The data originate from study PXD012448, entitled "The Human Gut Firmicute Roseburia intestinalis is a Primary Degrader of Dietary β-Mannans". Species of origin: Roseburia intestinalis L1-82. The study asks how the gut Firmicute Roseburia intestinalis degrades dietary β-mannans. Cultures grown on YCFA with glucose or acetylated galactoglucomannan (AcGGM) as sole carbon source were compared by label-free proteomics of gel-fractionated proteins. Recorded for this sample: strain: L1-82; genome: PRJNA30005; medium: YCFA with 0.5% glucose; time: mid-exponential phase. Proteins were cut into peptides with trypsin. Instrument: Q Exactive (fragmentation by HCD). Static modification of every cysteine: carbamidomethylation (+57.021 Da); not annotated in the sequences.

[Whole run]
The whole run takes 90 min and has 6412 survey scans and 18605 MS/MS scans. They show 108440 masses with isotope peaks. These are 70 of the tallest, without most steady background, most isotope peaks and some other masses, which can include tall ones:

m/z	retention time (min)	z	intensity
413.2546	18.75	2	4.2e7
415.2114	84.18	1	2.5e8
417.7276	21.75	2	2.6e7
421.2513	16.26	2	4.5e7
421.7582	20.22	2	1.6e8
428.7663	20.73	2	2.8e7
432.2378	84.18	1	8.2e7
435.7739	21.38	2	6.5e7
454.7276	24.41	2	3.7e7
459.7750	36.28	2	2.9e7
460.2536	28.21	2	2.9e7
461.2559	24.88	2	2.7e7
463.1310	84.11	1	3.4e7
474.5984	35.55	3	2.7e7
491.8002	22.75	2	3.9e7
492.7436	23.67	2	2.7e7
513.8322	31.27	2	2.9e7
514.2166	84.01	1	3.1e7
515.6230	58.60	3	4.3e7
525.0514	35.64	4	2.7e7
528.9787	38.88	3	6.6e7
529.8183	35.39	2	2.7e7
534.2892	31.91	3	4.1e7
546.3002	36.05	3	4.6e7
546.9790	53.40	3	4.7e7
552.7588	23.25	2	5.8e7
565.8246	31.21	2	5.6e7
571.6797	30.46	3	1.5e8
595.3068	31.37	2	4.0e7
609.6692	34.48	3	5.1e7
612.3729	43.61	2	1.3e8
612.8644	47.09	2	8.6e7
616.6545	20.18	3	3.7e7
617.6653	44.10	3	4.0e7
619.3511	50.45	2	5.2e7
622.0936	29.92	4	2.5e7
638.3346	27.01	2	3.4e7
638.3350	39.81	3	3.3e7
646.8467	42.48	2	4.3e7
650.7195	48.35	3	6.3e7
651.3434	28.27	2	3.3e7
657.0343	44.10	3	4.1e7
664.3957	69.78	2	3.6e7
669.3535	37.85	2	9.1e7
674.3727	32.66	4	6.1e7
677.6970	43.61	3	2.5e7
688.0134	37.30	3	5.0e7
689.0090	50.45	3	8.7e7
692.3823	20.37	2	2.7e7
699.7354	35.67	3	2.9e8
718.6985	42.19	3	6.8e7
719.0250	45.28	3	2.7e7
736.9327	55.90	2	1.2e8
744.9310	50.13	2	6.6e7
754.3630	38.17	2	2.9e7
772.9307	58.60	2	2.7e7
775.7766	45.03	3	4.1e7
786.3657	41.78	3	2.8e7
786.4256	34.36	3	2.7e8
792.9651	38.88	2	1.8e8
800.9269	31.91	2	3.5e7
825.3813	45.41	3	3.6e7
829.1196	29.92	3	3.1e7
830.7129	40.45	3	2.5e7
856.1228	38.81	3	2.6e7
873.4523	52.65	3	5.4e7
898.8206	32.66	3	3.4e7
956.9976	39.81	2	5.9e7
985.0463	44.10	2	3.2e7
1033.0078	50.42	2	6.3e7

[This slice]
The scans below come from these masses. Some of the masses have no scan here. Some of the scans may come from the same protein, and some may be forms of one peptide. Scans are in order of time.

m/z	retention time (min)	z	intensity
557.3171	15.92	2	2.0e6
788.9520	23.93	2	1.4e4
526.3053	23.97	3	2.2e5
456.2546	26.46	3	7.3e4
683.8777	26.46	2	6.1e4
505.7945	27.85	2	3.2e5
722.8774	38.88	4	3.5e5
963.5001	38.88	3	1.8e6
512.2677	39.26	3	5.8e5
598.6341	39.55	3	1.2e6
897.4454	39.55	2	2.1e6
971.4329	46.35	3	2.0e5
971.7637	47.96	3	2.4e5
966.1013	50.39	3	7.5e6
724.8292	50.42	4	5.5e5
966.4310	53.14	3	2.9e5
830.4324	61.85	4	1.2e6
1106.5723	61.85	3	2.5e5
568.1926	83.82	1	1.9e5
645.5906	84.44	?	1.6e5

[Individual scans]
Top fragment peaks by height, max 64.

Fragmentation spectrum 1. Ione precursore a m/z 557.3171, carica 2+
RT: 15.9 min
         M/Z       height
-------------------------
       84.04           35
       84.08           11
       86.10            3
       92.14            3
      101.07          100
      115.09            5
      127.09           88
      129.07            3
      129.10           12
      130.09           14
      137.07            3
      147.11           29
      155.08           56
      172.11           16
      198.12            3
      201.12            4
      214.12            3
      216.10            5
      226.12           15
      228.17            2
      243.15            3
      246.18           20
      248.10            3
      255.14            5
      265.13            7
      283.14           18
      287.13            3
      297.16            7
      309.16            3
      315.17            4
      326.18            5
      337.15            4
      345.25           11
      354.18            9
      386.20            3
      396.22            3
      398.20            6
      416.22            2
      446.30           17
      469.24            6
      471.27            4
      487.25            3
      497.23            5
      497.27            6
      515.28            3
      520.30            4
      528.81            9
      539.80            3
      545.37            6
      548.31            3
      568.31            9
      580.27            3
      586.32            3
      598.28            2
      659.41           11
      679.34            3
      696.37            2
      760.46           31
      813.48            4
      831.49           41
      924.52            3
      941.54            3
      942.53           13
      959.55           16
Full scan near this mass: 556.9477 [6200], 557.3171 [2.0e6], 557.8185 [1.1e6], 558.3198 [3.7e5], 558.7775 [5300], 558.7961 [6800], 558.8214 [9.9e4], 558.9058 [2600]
Best hit: GPQATNVTVVK, almost certain
Protein: Cold shock protein CspA (cspA_1, C7GDT1)
Annotated peaks: 101.07 [imm. Q]; 127.09 [a(2)]; 155.08 [b(2)]; 831.49 [y(8)]; 84.04 [imm. Q-NH3]; 760.46 [y(7)]; 147.11 [y(1)]; 246.18 [y(2)]; 283.14 [b(3)]; 446.30 [y(4)]; 959.55 [y(9)]; 226.12 [int(PQ)]; 130.09 [y(1)-NH3]; 942.53 [y(9)-NH3]; 129.10 [y(1)-H2O]; 84.08 [imm. K-NH3]; 659.41 [y(6)]; 345.25 [y(3)]; 528.81 [y(10)²⁺]; 354.18 [b(4)]; 265.13 [b(3)-H2O]; 297.16 [int(PQA)]; 545.37 [y(5)]; 398.20 [int(PQAT)]; 326.18 [a(4)]; 216.10 [int(TN)]; 255.14 [a(3)]; 471.27 [y(9)-H2O²⁺]; 315.17 [int(TNV)]; 813.48 [y(8)-H2O]; 520.30 [y(10)-NH3²⁺]; 337.15 [b(4)-NH3]; 201.12 [int(VT)]; 287.13 [int(ATN)]; 386.20 [int(ATNV)]; 198.12 [int(PQ-CO)]; 137.07 [b(2)-H2O]; 214.12 [int(NV)]; 548.31 [p-H2O²⁺]; 941.54 [y(9)-H2O]; 416.22 [int(TNVT)]; 228.17 [y(2)-H2O]

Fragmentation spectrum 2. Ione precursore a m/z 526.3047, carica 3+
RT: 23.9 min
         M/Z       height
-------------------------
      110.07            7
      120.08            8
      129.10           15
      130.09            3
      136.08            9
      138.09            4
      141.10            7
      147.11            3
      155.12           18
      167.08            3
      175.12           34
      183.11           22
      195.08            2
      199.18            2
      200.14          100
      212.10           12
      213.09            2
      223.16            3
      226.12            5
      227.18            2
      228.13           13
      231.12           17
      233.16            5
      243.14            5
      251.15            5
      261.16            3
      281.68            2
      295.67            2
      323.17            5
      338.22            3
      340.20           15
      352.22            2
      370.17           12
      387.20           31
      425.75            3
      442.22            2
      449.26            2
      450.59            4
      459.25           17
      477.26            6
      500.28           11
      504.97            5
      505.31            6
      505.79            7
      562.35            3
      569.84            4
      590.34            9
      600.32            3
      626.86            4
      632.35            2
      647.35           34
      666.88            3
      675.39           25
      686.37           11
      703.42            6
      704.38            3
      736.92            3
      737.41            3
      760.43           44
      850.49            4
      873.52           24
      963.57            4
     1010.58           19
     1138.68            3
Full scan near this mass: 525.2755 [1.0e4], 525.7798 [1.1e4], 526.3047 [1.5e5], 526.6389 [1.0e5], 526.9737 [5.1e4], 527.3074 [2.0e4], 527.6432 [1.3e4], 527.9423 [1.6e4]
Best hit: NLPNKHILFIPDR, almost certain
Protein: Quinolinate synthase (nadA, C7G7P4)
Annotated peaks: 200.14 [a(2)]; 760.43 [y(6)]; 647.35 [y(5)]; 175.12 [y(1)]; 387.20 [y(3)]; 675.39 [y(11)²⁺]; 873.52 [y(7)]; 1010.58 [y(8)]; 340.20 [int(PNK)]; 228.13 [b(2)]; 370.17 [y(3)-NH3]; 212.10 [int(PN)]; 500.28 [y(4)]; 686.37 [b(6)-H2O]; 590.34 [int(PNKHI)]; 120.08 [imm. F]; 110.07 [imm. H]; 505.79 [y(8)²⁺]; 703.42 [int(PNKHIL)]; 477.26 [int(PNKH)]; 251.15 [int(HI)]; 233.16 [int(LF-CO)]; 243.14 [int(NK)]; 626.86 [y(10)²⁺]; 569.84 [y(9)²⁺]; 450.59 [y(11)³⁺]; 223.16 [int(HI-CO)]; 1138.68 [y(9)]; 261.16 [int(LF)]; 666.88 [y(11)-NH3²⁺]; 704.38 [b(6)]; 227.18 [int(IL)]; 199.18 [int(IL-CO)]; 213.09 [int(PD)]

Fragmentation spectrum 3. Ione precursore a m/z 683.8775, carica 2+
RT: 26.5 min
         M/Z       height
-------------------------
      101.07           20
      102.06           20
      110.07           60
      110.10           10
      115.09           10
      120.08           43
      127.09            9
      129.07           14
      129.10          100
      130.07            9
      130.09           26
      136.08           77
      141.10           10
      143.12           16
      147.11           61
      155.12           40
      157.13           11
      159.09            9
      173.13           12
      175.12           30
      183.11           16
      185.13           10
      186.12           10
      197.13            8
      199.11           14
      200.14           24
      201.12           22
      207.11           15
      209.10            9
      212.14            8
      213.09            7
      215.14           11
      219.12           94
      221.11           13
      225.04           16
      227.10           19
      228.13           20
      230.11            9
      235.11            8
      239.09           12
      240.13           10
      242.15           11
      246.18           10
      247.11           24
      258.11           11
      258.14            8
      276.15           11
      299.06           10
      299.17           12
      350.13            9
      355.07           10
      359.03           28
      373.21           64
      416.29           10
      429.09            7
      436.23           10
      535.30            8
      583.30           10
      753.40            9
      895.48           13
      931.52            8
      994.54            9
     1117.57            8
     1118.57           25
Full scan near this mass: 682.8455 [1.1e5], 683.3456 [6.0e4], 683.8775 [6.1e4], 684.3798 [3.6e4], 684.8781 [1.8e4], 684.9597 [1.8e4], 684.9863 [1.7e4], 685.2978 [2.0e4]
Best hit: NLAHFVAAAVPEK, almost certain
Protein: Quinolinate synthase (nadA, C7G7P4)
Annotated peaks: 129.10 [y(1)-H2O]; 373.21 [y(3)]; 147.11 [y(1)]; 110.07 [imm. H]; 120.08 [imm. F]; 130.09 [y(1)-NH3]; 200.14 [a(2)]; 228.13 [b(2)]; 102.06 [imm. E]; 895.48 [b(9)]; 299.17 [b(3)]; 242.15 [int(VAA)]; 276.15 [y(2)]; 583.30 [b(5)]; 436.23 [b(4)]; 753.40 [b(7)]; 994.54 [b(10)]; 931.52 [y(9)]; 258.14 [y(2)-H2O]

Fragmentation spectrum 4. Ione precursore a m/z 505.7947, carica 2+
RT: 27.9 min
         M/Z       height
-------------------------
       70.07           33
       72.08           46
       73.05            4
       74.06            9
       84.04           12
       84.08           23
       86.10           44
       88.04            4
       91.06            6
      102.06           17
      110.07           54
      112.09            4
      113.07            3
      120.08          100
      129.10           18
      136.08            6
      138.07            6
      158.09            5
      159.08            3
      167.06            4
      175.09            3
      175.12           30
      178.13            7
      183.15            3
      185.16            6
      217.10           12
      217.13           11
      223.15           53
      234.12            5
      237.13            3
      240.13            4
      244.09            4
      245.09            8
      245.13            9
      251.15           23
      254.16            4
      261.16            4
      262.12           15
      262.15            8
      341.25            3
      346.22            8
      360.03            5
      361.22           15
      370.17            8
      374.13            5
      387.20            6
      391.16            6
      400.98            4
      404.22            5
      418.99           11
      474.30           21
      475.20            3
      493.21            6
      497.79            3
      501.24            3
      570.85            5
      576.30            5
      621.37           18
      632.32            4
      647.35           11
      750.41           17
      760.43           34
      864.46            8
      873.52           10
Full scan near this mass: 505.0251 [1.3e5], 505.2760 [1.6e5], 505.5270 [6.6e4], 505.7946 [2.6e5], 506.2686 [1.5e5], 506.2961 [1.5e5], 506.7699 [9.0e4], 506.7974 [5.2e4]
Relative to scan 2, the neutral mass is about 566.32 Da lighter. Recurring here: that scan's y(1), y(3), y(5), y(6) and y(7).
Best hit: HILFIPDR, almost certain
Protein: Quinolinate synthase (nadA, C7G7P4)
Annotated peaks: 120.08 [imm. F]; 110.07 [imm. H]; 223.15 [a(2)]; 86.10 [imm. L/I]; 760.43 [y(6)]; 70.07 [imm. P]; 175.12 [y(1)]; 251.15 [b(2)]; 361.22 [b(6)²⁺]; 647.35 [y(5)]; 873.52 [y(7)]; 370.17 [y(3)-NH3]; 346.22 [b(3)-H2O]; 387.20 [y(3)]; 158.09 [y(1)-NH3]; 112.09 [imm. R-NH3]; 88.04 [imm. D]; 261.16 [int(LF)]
Apparently also in the isolation window: FNEFIVSR (2+, m/z 506.27): 262.12 [b(2)]; 262.15 [y(2)]; 391.16 [b(3)]; 474.30 [y(4)]; 621.37 [y(5)]; 750.41 [y(6)]; 864.46 [y(7)]

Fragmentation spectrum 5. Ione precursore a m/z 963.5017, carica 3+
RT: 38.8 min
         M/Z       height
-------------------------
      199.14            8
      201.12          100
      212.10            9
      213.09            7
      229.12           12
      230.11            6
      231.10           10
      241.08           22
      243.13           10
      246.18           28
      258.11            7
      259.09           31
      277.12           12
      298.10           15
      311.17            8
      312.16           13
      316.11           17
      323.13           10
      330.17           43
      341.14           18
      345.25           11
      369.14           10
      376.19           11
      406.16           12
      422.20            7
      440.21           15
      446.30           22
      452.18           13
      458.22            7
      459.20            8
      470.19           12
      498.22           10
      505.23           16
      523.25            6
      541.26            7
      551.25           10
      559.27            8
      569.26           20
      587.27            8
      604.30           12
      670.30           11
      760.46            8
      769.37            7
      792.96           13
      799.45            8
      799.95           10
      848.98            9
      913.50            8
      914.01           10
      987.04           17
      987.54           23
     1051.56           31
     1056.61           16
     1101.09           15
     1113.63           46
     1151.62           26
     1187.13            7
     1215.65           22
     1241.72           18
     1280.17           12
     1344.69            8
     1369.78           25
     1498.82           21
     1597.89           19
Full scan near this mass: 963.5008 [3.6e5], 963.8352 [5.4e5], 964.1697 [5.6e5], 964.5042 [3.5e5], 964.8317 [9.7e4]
Relative to scan 1, this peptide measures about 1774.86 Da heavier. Recurring here: scan 1's y(2), y(3), y(4) and y(7).
Best hit: SLEEGATVEFEVVEGAKGPQATNVTVVK, almost certain
Protein: Cold shock protein CspA (cspA_1, C7GDT1)
Annotated peaks: 201.12 [b(2)]; 1113.63 [y(11)]; 330.17 [b(3)]; 1051.56 [y(20)²⁺]; 259.09 [int(EE)]; 246.18 [y(2)]; 1151.62 [y(22)²⁺]; 1369.78 [y(14)]; 987.54 [y(19)²⁺ isotope]; 241.08 [int(EE-H2O)]; 446.30 [y(4)]; 1215.65 [y(24)²⁺]; 1498.82 [y(15)]; 569.26 [b(6)-H2O]; 1597.89 [y(16)]; 1241.72 [y(12)]; 316.11 [int(EEG)]; 987.04 [y(19)²⁺]; 1056.61 [y(10)]; 505.23 [int(VEFE)]; 1101.09 [y(21)²⁺]; 298.10 [int(EEG-H2O)]; 312.16 [b(3)-H2O]; 406.16 [int(EFE)]; 229.12 [int(VE)]; 277.12 [int(EF)]; 1280.17 [y(25)²⁺]; 670.30 [b(7)-H2O]; 345.25 [y(3)]; 376.19 [int(VEF)]; 231.10 [int(EE-CO)]; 498.22 [b(5)-H2O]; 914.01 [y(18)²⁺ isotope]; 799.95 [y(16)²⁺ isotope]; 243.13 [int(LE)]; 848.98 [y(17)²⁺]; 212.10 [int(GAT-H2O)]; 1344.69 [y(26)²⁺]; 587.27 [b(6)]; 459.20 [b(4)]; 559.27 [a(6)]; 799.45 [y(16)²⁺]; 913.50 [y(18)²⁺]; 760.46 [y(7)]; 199.14 [int(VV)]; 769.37 [b(8)-H2O]; 258.11 [int(EGA)]; 1187.13 [y(23)²⁺]; 230.11 [int(GAT)]

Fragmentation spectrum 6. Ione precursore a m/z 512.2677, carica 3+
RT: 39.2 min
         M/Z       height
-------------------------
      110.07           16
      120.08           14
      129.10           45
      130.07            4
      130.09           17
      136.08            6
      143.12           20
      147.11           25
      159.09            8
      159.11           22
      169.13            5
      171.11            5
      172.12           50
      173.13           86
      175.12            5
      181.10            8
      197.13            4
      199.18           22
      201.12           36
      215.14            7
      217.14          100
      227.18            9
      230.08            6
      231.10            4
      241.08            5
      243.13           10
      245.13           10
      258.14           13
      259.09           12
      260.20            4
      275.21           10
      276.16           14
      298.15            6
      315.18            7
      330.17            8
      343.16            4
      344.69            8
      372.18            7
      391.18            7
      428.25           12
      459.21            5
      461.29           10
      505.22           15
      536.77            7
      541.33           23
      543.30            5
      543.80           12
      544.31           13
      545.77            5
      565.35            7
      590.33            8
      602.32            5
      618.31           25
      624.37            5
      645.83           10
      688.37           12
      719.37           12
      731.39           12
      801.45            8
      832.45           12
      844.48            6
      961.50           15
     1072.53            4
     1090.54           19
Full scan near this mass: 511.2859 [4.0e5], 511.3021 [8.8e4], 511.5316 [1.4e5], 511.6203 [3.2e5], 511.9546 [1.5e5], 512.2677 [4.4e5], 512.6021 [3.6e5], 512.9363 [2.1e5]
Best hit: MISLEELEEWKK, almost certain
Protein: Quinolinate synthase (nadA, C7G7P4)
Annotated peaks: 217.14 [a(2)]; 129.10 [y(1)-H2O]; 147.11 [y(1)]; 1090.54 [y(8)]; 130.09 [y(1)-NH3]; 961.50 [y(7)]; 719.37 [y(5)]; 832.45 [y(6)]; 245.13 [b(2)]; 275.21 [y(2)]; 461.29 [y(3)]; 645.83 [y(10)²⁺]; 590.33 [y(4)]; 159.09 [imm. W]; 330.17 [int(SLE)]; 536.77 [y(8)-H2O²⁺]; 372.18 [int(LEE)]; 602.32 [y(9)²⁺]; 459.21 [int(SLEE)]; 545.77 [y(8)²⁺]; 1072.53 [y(8)-H2O]

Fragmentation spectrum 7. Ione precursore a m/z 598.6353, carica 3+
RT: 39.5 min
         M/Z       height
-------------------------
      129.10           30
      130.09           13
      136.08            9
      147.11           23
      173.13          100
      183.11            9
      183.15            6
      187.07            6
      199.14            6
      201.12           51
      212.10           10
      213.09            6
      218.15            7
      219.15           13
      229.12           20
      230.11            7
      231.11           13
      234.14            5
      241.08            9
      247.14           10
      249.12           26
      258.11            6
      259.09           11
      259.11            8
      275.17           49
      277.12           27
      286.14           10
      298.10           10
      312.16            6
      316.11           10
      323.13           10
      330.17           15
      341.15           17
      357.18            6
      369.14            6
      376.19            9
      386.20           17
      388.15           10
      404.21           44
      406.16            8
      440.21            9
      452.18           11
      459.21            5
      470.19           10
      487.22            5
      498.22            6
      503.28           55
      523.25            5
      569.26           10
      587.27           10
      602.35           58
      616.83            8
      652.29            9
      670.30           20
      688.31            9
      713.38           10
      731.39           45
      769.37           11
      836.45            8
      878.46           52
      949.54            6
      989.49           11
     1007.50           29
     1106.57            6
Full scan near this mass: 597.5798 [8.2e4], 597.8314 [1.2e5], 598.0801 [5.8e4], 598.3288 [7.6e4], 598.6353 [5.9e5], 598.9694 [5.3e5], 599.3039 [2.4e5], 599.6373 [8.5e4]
Against scan 5, this peptide measures about 1094.60 Da lighter. Shared peaks include scan 5's b(2), b(3), b(4) and b(6). Shifted by that mass: scan 5's y(15) to 404.21 (y(4) here), y(16) to 503.28 (y(5) here).
Best hit: SLEEGATVEFEVVEGAK, almost certain
Protein: Cold shock protein CspA (cspA_1, C7GDT1)
Annotated peaks: 173.13 [a(2)]; 602.35 [y(6)]; 503.28 [y(5)]; 878.46 [y(8)]; 201.12 [b(2)]; 275.17 [y(3)]; 731.39 [y(7)]; 404.21 [y(4)]; 129.10 [y(1)-H2O]; 1007.50 [y(9)]; 277.12 [int(EF)]; 249.12 [int(EF-CO)]; 147.11 [y(1)]; 670.30 [b(7)-H2O]; 229.12 [int(VE)]; 386.20 [y(4)-H2O]; 330.17 [b(3)]; 130.09 [y(1)-NH3]; 989.49 [y(9)-H2O]; 259.09 [int(EE)]; 769.37 [b(8)-H2O]; 212.10 [int(GAT-H2O)]; 388.15 [int(EFE-H2O)]; 316.11 [int(EEG)]; 713.38 [y(7)-H2O]; 286.14 [int(VEG)]; 569.26 [b(6)-H2O]; 587.27 [b(6)]; 298.10 [int(EEG-H2O)]; 688.31 [b(7)]; 241.08 [int(EE-H2O)]; 183.11 [b(2)-H2O]; 376.19 [int(VEF)]; 259.11 [int(EF-H2O)]; 406.16 [int(EFE)]; 218.15 [y(2)]; 230.11 [int(GAT)]; 498.22 [b(5)-H2O]; 312.16 [b(3)-H2O]; 258.11 [int(EGA)]; 1106.57 [y(10)]; 357.18 [int(VEGA)]; 199.14 [int(VV)]; 187.07 [int(EG)]; 459.21 [b(4)]

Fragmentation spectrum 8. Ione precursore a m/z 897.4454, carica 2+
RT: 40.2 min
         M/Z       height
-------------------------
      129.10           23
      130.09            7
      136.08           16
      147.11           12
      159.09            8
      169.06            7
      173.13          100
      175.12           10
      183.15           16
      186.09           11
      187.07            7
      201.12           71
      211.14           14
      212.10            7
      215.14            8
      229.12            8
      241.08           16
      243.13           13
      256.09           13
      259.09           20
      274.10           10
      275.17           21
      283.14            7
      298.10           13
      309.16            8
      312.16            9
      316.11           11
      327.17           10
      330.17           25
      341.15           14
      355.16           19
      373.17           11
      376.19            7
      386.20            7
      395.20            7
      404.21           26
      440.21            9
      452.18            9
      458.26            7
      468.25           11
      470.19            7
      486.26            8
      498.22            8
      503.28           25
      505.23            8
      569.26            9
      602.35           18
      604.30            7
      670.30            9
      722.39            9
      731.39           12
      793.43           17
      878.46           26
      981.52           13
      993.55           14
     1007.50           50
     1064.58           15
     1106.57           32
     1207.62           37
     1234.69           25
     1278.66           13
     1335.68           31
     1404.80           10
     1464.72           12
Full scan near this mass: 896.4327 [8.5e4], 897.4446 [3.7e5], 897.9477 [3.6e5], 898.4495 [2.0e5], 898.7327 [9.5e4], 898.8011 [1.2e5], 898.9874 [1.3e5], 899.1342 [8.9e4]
Same neutral mass as scan 7, at another charge. Recurring here: that scan's y(3), y(4), y(5), y(6), y(7), y(8), y(9) and y(10).
Best hit: SLEEGATVEFEVVEGAK, almost certain
Protein: Cold shock protein CspA (cspA_1, C7GDT1)
Annotated peaks: 173.13 [a(2)]; 201.12 [b(2)]; 1007.50 [y(9)]; 1207.62 [y(11)]; 1106.57 [y(10)]; 1335.68 [y(13)]; 878.46 [y(8)]; 404.21 [y(4)]; 503.28 [y(5)]; 330.17 [b(3)]; 129.10 [y(1)-H2O]; 275.17 [y(3)]; 259.09 [int(EE)]; 602.35 [y(6)]; 241.08 [int(EE-H2O)]; 243.13 [int(LE)]; 298.10 [int(EEG-H2O)]; 1278.66 [y(12)]; 147.11 [y(1)]; 731.39 [y(7)]; 1464.72 [y(14)]; 316.11 [int(EEG)]; 569.26 [b(6)-H2O]; 312.16 [b(3)-H2O]; 670.30 [b(7)-H2O]; 505.23 [int(VEFE)]; 229.12 [int(VE)]; 486.26 [y(5)-NH3]; 215.14 [int(LE-CO)]; 498.22 [b(5)-H2O]; 187.07 [int(EG)]; 386.20 [y(4)-H2O]; 376.19 [int(VEF)]; 130.09 [y(1)-NH3]; 169.06 [int(EG-H2O)]

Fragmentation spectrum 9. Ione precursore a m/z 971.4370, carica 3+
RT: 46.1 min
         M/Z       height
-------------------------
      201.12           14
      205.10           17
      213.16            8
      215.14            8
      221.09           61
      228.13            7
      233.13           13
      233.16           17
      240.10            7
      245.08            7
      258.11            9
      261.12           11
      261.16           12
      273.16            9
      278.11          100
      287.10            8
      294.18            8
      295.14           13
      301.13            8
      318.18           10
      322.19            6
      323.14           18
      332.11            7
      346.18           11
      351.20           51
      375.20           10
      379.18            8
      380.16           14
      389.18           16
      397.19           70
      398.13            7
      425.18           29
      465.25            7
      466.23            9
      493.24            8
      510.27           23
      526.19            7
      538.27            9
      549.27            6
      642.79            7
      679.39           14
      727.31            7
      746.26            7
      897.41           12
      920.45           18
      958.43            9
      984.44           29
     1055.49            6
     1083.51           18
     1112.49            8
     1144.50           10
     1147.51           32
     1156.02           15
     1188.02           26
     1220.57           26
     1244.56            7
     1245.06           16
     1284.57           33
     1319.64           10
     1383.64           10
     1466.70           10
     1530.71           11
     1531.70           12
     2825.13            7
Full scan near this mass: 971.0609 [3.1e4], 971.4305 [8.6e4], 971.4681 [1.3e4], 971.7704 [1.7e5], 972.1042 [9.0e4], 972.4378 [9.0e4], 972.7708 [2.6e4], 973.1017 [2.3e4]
Best hit: GYGFISDEQGNDVFVHYSGLNM[+15.9949]DGFK, almost certain
Protein: Cold shock protein CspA (cspA_1, C7GDT1)
Annotated peaks: 278.11 [b(3)]; 397.19 [a(4)]; 221.09 [b(2)]; 351.20 [y(3)]; 1284.57 [y(11)]; 1147.51 [y(10)]; 984.44 [y(9)]; 425.18 [b(4)]; 1188.02 [y(21)²⁺]; 1220.57 [y(11)-CH4SO]; 510.27 [a(5)]; 920.45 [y(9)-CH4SO]; 1083.51 [y(10)-CH4SO]; 205.10 [int(GF)]; 233.16 [int(FI-CO)]; 1245.06 [y(22)²⁺ isotope]; 1156.02 [y(21)-CH4SO²⁺]; 201.12 [int(IS)]; 897.41 [y(8)]; 1531.70 [y(13) isotope]; 261.16 [int(FI)]; 1530.71 [y(13)]; 1466.70 [y(13)-CH4SO]; 1319.64 [y(12)-CH4SO]; 1144.50 [y(20)²⁺]; 1383.64 [y(12)]; 318.18 [int(GFI)]; 538.27 [b(5)]; 466.23 [y(4)]; 958.43 [y(17)²⁺]; 258.11 [int(EQ)]; 294.18 [y(2)]; 287.10 [int(GND)]; 301.13 [int(HY)]; 240.10 [int(EQ-H2O)]; 245.08 [int(DE)]; 332.11 [int(SDE)]; 1244.56 [y(22)²⁺]; 727.31 [y(6)]; 228.13 [int(LN)]; 642.79 [y(11)²⁺]; 549.27 [y(5)-CH4SO]

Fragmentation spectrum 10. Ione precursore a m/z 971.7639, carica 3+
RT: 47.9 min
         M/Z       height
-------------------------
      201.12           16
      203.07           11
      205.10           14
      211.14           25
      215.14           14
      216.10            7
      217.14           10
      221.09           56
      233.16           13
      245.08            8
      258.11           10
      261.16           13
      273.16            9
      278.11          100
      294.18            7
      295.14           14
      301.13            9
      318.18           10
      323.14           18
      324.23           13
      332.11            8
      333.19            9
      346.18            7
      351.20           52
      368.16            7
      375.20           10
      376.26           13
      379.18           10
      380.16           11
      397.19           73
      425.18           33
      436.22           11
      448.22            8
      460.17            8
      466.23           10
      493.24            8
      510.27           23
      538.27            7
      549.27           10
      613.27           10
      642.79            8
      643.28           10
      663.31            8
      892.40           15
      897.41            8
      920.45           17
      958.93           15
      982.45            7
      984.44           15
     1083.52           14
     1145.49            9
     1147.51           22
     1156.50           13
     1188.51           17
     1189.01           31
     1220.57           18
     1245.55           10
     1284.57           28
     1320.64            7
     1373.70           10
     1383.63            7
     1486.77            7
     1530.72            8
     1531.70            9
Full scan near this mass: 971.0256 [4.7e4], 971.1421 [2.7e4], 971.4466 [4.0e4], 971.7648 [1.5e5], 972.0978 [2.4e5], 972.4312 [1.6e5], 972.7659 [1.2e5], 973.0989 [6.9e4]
Compared with scan 9, the neutral mass is about 0.98 Da heavier. Recurring here: that scan's y(3), y(4), y(8), y(9), y(10), y(11), y(11)²⁺ and y(12). Moved by the same mass, divided by the ion's charge: that scan's y(17)²⁺ to 958.93, y(21)²⁺ to 1188.51.
Best hit: GYGFISDEQGN[+0.9840]DVFVHYSGLNM[+15.9949]DGFK, highly likely
Protein: Cold shock protein CspA (cspA_1, C7GDT1)
Annotated peaks: 278.11 [b(3)]; 397.19 [a(4)]; 221.09 [b(2)]; 351.20 [y(3)]; 425.18 [b(4)]; 1189.01 [y(21)²⁺ isotope]; 1284.57 [y(11)]; 510.27 [a(5)]; 1147.51 [y(10)]; 1220.57 [y(11)-CH4SO]; 1188.51 [y(21)²⁺]; 920.45 [y(9)-CH4SO]; 201.12 [int(IS)]; 958.93 [y(17)²⁺]; 984.44 [y(9)]; 1083.52 [y(10)-CH4SO]; 205.10 [int(GF)]; 233.16 [int(FI-CO)]; 261.16 [int(FI)]; 1156.50 [y(21)-CH4SO²⁺]; 203.07 [int(SD)]; 258.11 [int(EQ)]; 643.28 [y(11)²⁺ isotope]; 549.27 [y(5)-CH4SO]; 466.23 [y(4)]; 318.18 [int(GFI)]; 613.27 [y(5)]; 301.13 [int(HY)]; 897.41 [y(8)]; 642.79 [y(11)²⁺]; 448.22 [y(4)-H2O]; 332.11 [int(SDE)]; 460.17 [int(SDEQ)]; 245.08 [int(DE)]; 663.31 [y(6)-CH4SO]; 368.16 [int(YGF)]; 538.27 [b(5)]; 294.18 [y(2)]; 1383.63 [y(12)]

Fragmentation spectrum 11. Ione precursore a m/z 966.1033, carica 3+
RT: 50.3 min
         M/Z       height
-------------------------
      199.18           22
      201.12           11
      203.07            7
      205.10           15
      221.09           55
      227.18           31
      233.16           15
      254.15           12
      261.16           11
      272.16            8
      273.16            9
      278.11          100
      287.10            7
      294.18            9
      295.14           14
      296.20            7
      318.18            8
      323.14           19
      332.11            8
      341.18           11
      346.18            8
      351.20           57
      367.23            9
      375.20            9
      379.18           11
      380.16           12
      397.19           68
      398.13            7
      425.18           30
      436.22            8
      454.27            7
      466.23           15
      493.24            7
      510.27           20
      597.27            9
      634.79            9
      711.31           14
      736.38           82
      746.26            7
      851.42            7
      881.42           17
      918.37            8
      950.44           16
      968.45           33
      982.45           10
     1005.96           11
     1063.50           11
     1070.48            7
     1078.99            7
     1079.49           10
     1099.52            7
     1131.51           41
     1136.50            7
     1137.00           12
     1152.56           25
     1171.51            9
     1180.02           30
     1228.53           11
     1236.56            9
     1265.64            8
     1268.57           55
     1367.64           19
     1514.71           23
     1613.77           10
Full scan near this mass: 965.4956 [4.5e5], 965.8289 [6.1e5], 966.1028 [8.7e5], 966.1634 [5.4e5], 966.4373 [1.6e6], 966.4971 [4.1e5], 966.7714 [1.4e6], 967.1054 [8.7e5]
Against scan 9, this peptide measures about 16.00 Da lighter. Recurring here: scan 9's b(2), b(3), b(4), y(2), y(3) and y(4). Moved by the same mass: that scan's y(6) to 711.31, y(8) to 881.42, y(9) to 968.45, y(10) to 1131.51, y(11) to 1268.57.
Best hit: GYGFISDEQGNDVFVHYSGLNMDGFK, almost certain
Protein: Cold shock protein CspA (cspA_1, C7GDT1)
Annotated peaks: 278.11 [b(3)]; 397.19 [a(4)]; 351.20 [y(3)]; 221.09 [b(2)]; 1268.57 [y(11)]; 1131.51 [y(10)]; 968.45 [y(9)]; 425.18 [b(4)]; 1180.02 [y(21)²⁺]; 1514.71 [y(13)]; 1367.64 [y(12)]; 881.42 [y(8)]; 950.44 [y(17)²⁺]; 466.23 [y(4)]; 205.10 [int(GF)]; 233.16 [int(FI-CO)]; 711.31 [y(6)]; 1137.00 [y(20)²⁺ isotope]; 201.12 [int(IS)]; 261.16 [int(FI)]; 1005.96 [y(18)-NH3²⁺]; 1079.49 [y(19)²⁺ isotope]; 1613.77 [y(14)]; 597.27 [y(5)]; 1171.51 [y(21)-NH3²⁺]; 294.18 [y(2)]; 1236.56 [y(22)²⁺]; 634.79 [y(11)²⁺]; 318.18 [int(GFI)]; 332.11 [int(SDE)]; 1136.50 [y(20)²⁺]; 287.10 [int(GND)]; 203.07 [int(SD)]; 1078.99 [y(19)²⁺]; 1070.48 [y(19)-NH3²⁺]
Apparently also in the isolation window: ILISASIAPSTQTCWIGIMDPHNNVR (3+, m/z 965.49): 227.18 [b(2)]; 736.38 [y(6)]; 851.42 [y(7)]; 982.45 [y(8)]; 1152.56 [y(10)]; 1265.64 [y(11)]

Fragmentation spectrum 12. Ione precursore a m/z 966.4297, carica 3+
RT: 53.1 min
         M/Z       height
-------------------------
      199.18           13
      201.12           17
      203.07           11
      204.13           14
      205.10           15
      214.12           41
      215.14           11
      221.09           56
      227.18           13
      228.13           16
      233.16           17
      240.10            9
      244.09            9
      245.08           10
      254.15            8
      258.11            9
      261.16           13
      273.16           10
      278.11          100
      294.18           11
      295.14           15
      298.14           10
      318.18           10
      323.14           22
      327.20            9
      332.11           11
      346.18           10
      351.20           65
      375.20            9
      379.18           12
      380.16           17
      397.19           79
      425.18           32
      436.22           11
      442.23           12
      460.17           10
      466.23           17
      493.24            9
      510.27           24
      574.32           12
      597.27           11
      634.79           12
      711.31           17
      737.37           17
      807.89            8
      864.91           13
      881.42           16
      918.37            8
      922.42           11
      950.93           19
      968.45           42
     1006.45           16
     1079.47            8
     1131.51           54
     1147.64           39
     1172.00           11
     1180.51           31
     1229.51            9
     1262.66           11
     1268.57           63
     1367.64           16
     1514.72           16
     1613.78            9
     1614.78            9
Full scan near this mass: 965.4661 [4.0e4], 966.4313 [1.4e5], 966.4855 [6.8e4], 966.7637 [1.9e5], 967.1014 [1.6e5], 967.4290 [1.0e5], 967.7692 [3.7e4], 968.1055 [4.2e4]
Relative to scan 11, the neutral mass is about 0.98 Da heavier. Shared peaks include that scan's y(8), y(9), y(10), y(11), y(11)²⁺, y(12), y(13) and y(14). Shifted by that mass, divided by the ion's charge: that scan's y(17)²⁺ to 950.93, y(19)²⁺ to 1079.47, y(21)²⁺ to 1180.51.
Best hit: GYGFISDEQGN[+0.9840]DVFVHYSGLNMDGFK, almost certain
Protein: Cold shock protein CspA (cspA_1, C7GDT1)
Annotated peaks: 278.11 [b(3)]; 397.19 [a(4)]; 351.20 [y(3)]; 1268.57 [y(11)]; 221.09 [b(2)]; 1131.51 [y(10)]; 968.45 [y(9)]; 425.18 [b(4)]; 1180.51 [y(21)²⁺]; 950.93 [y(17)²⁺]; 233.16 [int(FI-CO)]; 711.31 [y(6)]; 466.23 [y(4)]; 201.12 [int(IS)]; 1514.72 [y(13)]; 228.13 [int(LN)]; 1367.64 [y(12)]; 1006.45 [y(18)-NH3²⁺]; 881.42 [y(8)]; 205.10 [int(GF)]; 864.91 [y(15)²⁺]; 261.16 [int(FI)]; 634.79 [y(11)²⁺]; 1172.00 [y(21)-NH3²⁺]; 332.11 [int(SDE)]; 203.07 [int(SD)]; 922.42 [y(16)²⁺]; 294.18 [y(2)]; 597.27 [y(5)]; 245.08 [int(DE)]; 460.17 [int(SDEQ)]; 318.18 [int(GFI)]; 1614.78 [y(14) isotope]; 258.11 [int(EQ)]; 240.10 [int(EQ-H2O)]; 1613.78 [y(14)]; 1079.47 [y(19)²⁺]

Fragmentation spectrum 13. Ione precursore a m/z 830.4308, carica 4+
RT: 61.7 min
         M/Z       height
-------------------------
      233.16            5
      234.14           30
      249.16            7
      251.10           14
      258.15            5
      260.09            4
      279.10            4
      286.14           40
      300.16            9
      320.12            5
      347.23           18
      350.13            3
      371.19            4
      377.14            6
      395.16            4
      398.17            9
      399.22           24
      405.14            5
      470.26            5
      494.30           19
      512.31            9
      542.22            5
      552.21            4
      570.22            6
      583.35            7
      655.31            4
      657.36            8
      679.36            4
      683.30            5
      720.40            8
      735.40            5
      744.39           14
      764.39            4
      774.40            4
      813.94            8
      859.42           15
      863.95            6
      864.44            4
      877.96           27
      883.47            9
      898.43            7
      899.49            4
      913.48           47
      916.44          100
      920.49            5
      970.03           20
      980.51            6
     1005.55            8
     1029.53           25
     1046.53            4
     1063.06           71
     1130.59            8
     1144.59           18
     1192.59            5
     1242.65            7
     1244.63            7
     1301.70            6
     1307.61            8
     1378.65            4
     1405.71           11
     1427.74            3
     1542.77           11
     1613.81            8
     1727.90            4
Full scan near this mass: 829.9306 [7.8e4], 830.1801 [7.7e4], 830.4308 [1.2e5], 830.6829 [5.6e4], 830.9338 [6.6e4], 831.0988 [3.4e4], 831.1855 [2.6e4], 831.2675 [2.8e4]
Best hit: DAVILAHYYVRPEVQALADYIGDSYFLSK isolated at M+2, almost certain
Protein: Quinolinate synthase (nadA, C7G7P4)
Annotated peaks: 916.44 [y(8)]; 1063.06 [b(19)²⁺]; 913.48 [b(16)²⁺]; 286.14 [b(3)]; 234.14 [y(2)]; 877.96 [b(15)²⁺]; 1029.53 [y(9)]; 399.22 [b(4)]; 970.03 [b(17)²⁺]; 494.30 [y(4)]; 347.23 [y(3)]; 1144.59 [b(20)²⁺]; 859.42 [y(7)]; 744.39 [y(6)]; 251.10 [int(SY)]; 883.47 [b(8)]; 398.17 [int(SYF)]; 512.31 [b(5)]; 300.16 [int(LAD)]; 720.40 [b(7)]; 1307.61 [y(11)]; 1005.55 [b(18)²⁺]; 657.36 [y(5)]; 813.94 [b(14)²⁺]; 583.35 [b(6)]; 898.43 [y(8)-H2O]; 1301.70 [b(11)]; 1192.59 [y(10)]; 258.15 [a(3)]; 371.19 [int(ALAD)]; 764.39 [b(13)²⁺]; 1378.65 [y(12)]; 279.10 [int(DY)]; 1046.53 [b(9)]; 260.09 [int(GDS)]; 350.13 [int(ADY)]

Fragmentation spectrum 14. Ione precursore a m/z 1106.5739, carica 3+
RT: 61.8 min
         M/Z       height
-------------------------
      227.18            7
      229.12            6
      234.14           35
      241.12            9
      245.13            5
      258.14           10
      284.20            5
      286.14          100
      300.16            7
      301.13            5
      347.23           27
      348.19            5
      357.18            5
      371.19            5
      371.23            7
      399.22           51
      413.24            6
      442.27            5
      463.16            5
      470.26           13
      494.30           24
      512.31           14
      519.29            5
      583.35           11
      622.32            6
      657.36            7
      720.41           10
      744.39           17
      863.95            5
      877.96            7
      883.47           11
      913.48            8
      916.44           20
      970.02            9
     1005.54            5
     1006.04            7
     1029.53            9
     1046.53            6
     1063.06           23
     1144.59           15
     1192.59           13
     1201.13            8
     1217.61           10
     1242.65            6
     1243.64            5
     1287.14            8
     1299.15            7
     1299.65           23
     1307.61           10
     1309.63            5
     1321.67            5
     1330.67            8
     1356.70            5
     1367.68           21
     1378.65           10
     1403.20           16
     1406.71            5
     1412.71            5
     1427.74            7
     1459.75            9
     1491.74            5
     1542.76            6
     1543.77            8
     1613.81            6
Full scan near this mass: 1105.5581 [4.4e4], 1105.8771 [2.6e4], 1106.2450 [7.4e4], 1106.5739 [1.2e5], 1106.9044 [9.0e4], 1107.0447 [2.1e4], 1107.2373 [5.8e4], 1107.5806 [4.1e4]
Best hit: DAVILAHYYVRPEVQALADYIGDSYFLSK isolated at M+1, almost certain
Protein: Quinolinate synthase (nadA, C7G7P4)
Annotated peaks: 286.14 [b(3)]; 399.22 [b(4)]; 234.14 [y(2)]; 347.23 [y(3)]; 494.30 [y(4)]; 1299.65 [y(22)²⁺ isotope]; 1063.06 [b(19)²⁺]; 1367.68 [y(23)²⁺]; 916.44 [y(8)]; 744.39 [y(6)]; 1403.20 [y(24)²⁺]; 1144.59 [b(20)²⁺]; 512.31 [b(5)]; 1192.59 [y(10)]; 583.35 [b(6)]; 883.47 [b(8)]; 1378.65 [y(12)]; 720.41 [b(7)]; 1307.61 [y(11)]; 258.14 [a(3)]; 1217.61 [y(21)²⁺]; 970.02 [b(17)²⁺]; 1459.75 [y(25)²⁺]; 1029.53 [y(9)]; 913.48 [b(16)²⁺]; 1201.13 [b(21)²⁺]; 1330.67 [b(24)²⁺]; 1287.14 [b(23)²⁺]; 1006.04 [b(18)²⁺ isotope]; 371.23 [a(4)]; 657.36 [y(5)]; 227.18 [int(IL)]; 877.96 [b(15)²⁺]; 300.16 [int(LAD)]; 1299.15 [y(22)²⁺]; 229.12 [int(EV)]; 1046.53 [b(9)]; 371.19 [int(ALAD)]; 1321.67 [b(24)-H2O²⁺]; 1491.74 [y(13)]; 357.18 [int(EVQ)]; 284.20 [int(AVI)]; 301.13 [int(HY)]; 1005.54 [b(18)²⁺]; 348.19 [int(FLS)]

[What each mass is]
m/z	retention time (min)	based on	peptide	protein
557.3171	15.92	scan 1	GPQATNVTVVK	Cold shock protein CspA (C7GDT1)
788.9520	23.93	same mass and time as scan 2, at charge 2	NLPNKHILFIPDR	nadA
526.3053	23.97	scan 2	NLPNKHILFIPDR	nadA
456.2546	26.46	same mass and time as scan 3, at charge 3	NLAHFVAAAVPEK	nadA
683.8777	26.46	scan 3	NLAHFVAAAVPEK	nadA
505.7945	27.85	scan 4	HILFIPDR	nadA
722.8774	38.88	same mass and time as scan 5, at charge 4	SLEEGATVEFEVVEGAKGPQATNVTVVK	Cold shock protein CspA (C7GDT1)
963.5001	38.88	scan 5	SLEEGATVEFEVVEGAKGPQATNVTVVK	Cold shock protein CspA (C7GDT1)
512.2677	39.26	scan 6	MISLEELEEWKK	nadA
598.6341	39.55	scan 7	SLEEGATVEFEVVEGAK	Cold shock protein CspA (C7GDT1)
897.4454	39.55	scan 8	SLEEGATVEFEVVEGAK	Cold shock protein CspA (C7GDT1)
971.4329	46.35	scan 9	GYGFISDEQGNDVFVHYSGLNM[+15.9949]DGFK	Cold shock protein CspA (C7GDT1)
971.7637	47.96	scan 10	GYGFISDEQGN[+0.9840]DVFVHYSGLNM[+15.9949]DGFK	Cold shock protein CspA (C7GDT1)
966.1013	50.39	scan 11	GYGFISDEQGNDVFVHYSGLNMDGFK	Cold shock protein CspA (C7GDT1)
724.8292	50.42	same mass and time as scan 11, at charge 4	GYGFISDEQGNDVFVHYSGLNMDGFK	Cold shock protein CspA (C7GDT1)
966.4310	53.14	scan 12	GYGFISDEQGN[+0.9840]DVFVHYSGLNMDGFK	Cold shock protein CspA (C7GDT1)
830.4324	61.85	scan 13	DAVILAHYYVRPEVQALADYIGDSYFLSK isolated at M+2	nadA
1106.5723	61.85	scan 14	DAVILAHYYVRPEVQALADYIGDSYFLSK isolated at M+1	nadA
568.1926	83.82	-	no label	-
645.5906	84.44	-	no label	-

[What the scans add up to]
- Scans 1, 5, 7, 8, 9, 10, 11 and 12: 4 peptides of Cold shock protein CspA (cspA_1, C7GDT1). These scans cover residues 14-67 of its 67 residues.
- Scans 2, 3, 4, 6, 13 and 14: 5 peptides of Quinolinate synthase (nadA, C7G7P4). These scans cover residues 13-24, 27-55 and 147-172 of its 314 residues.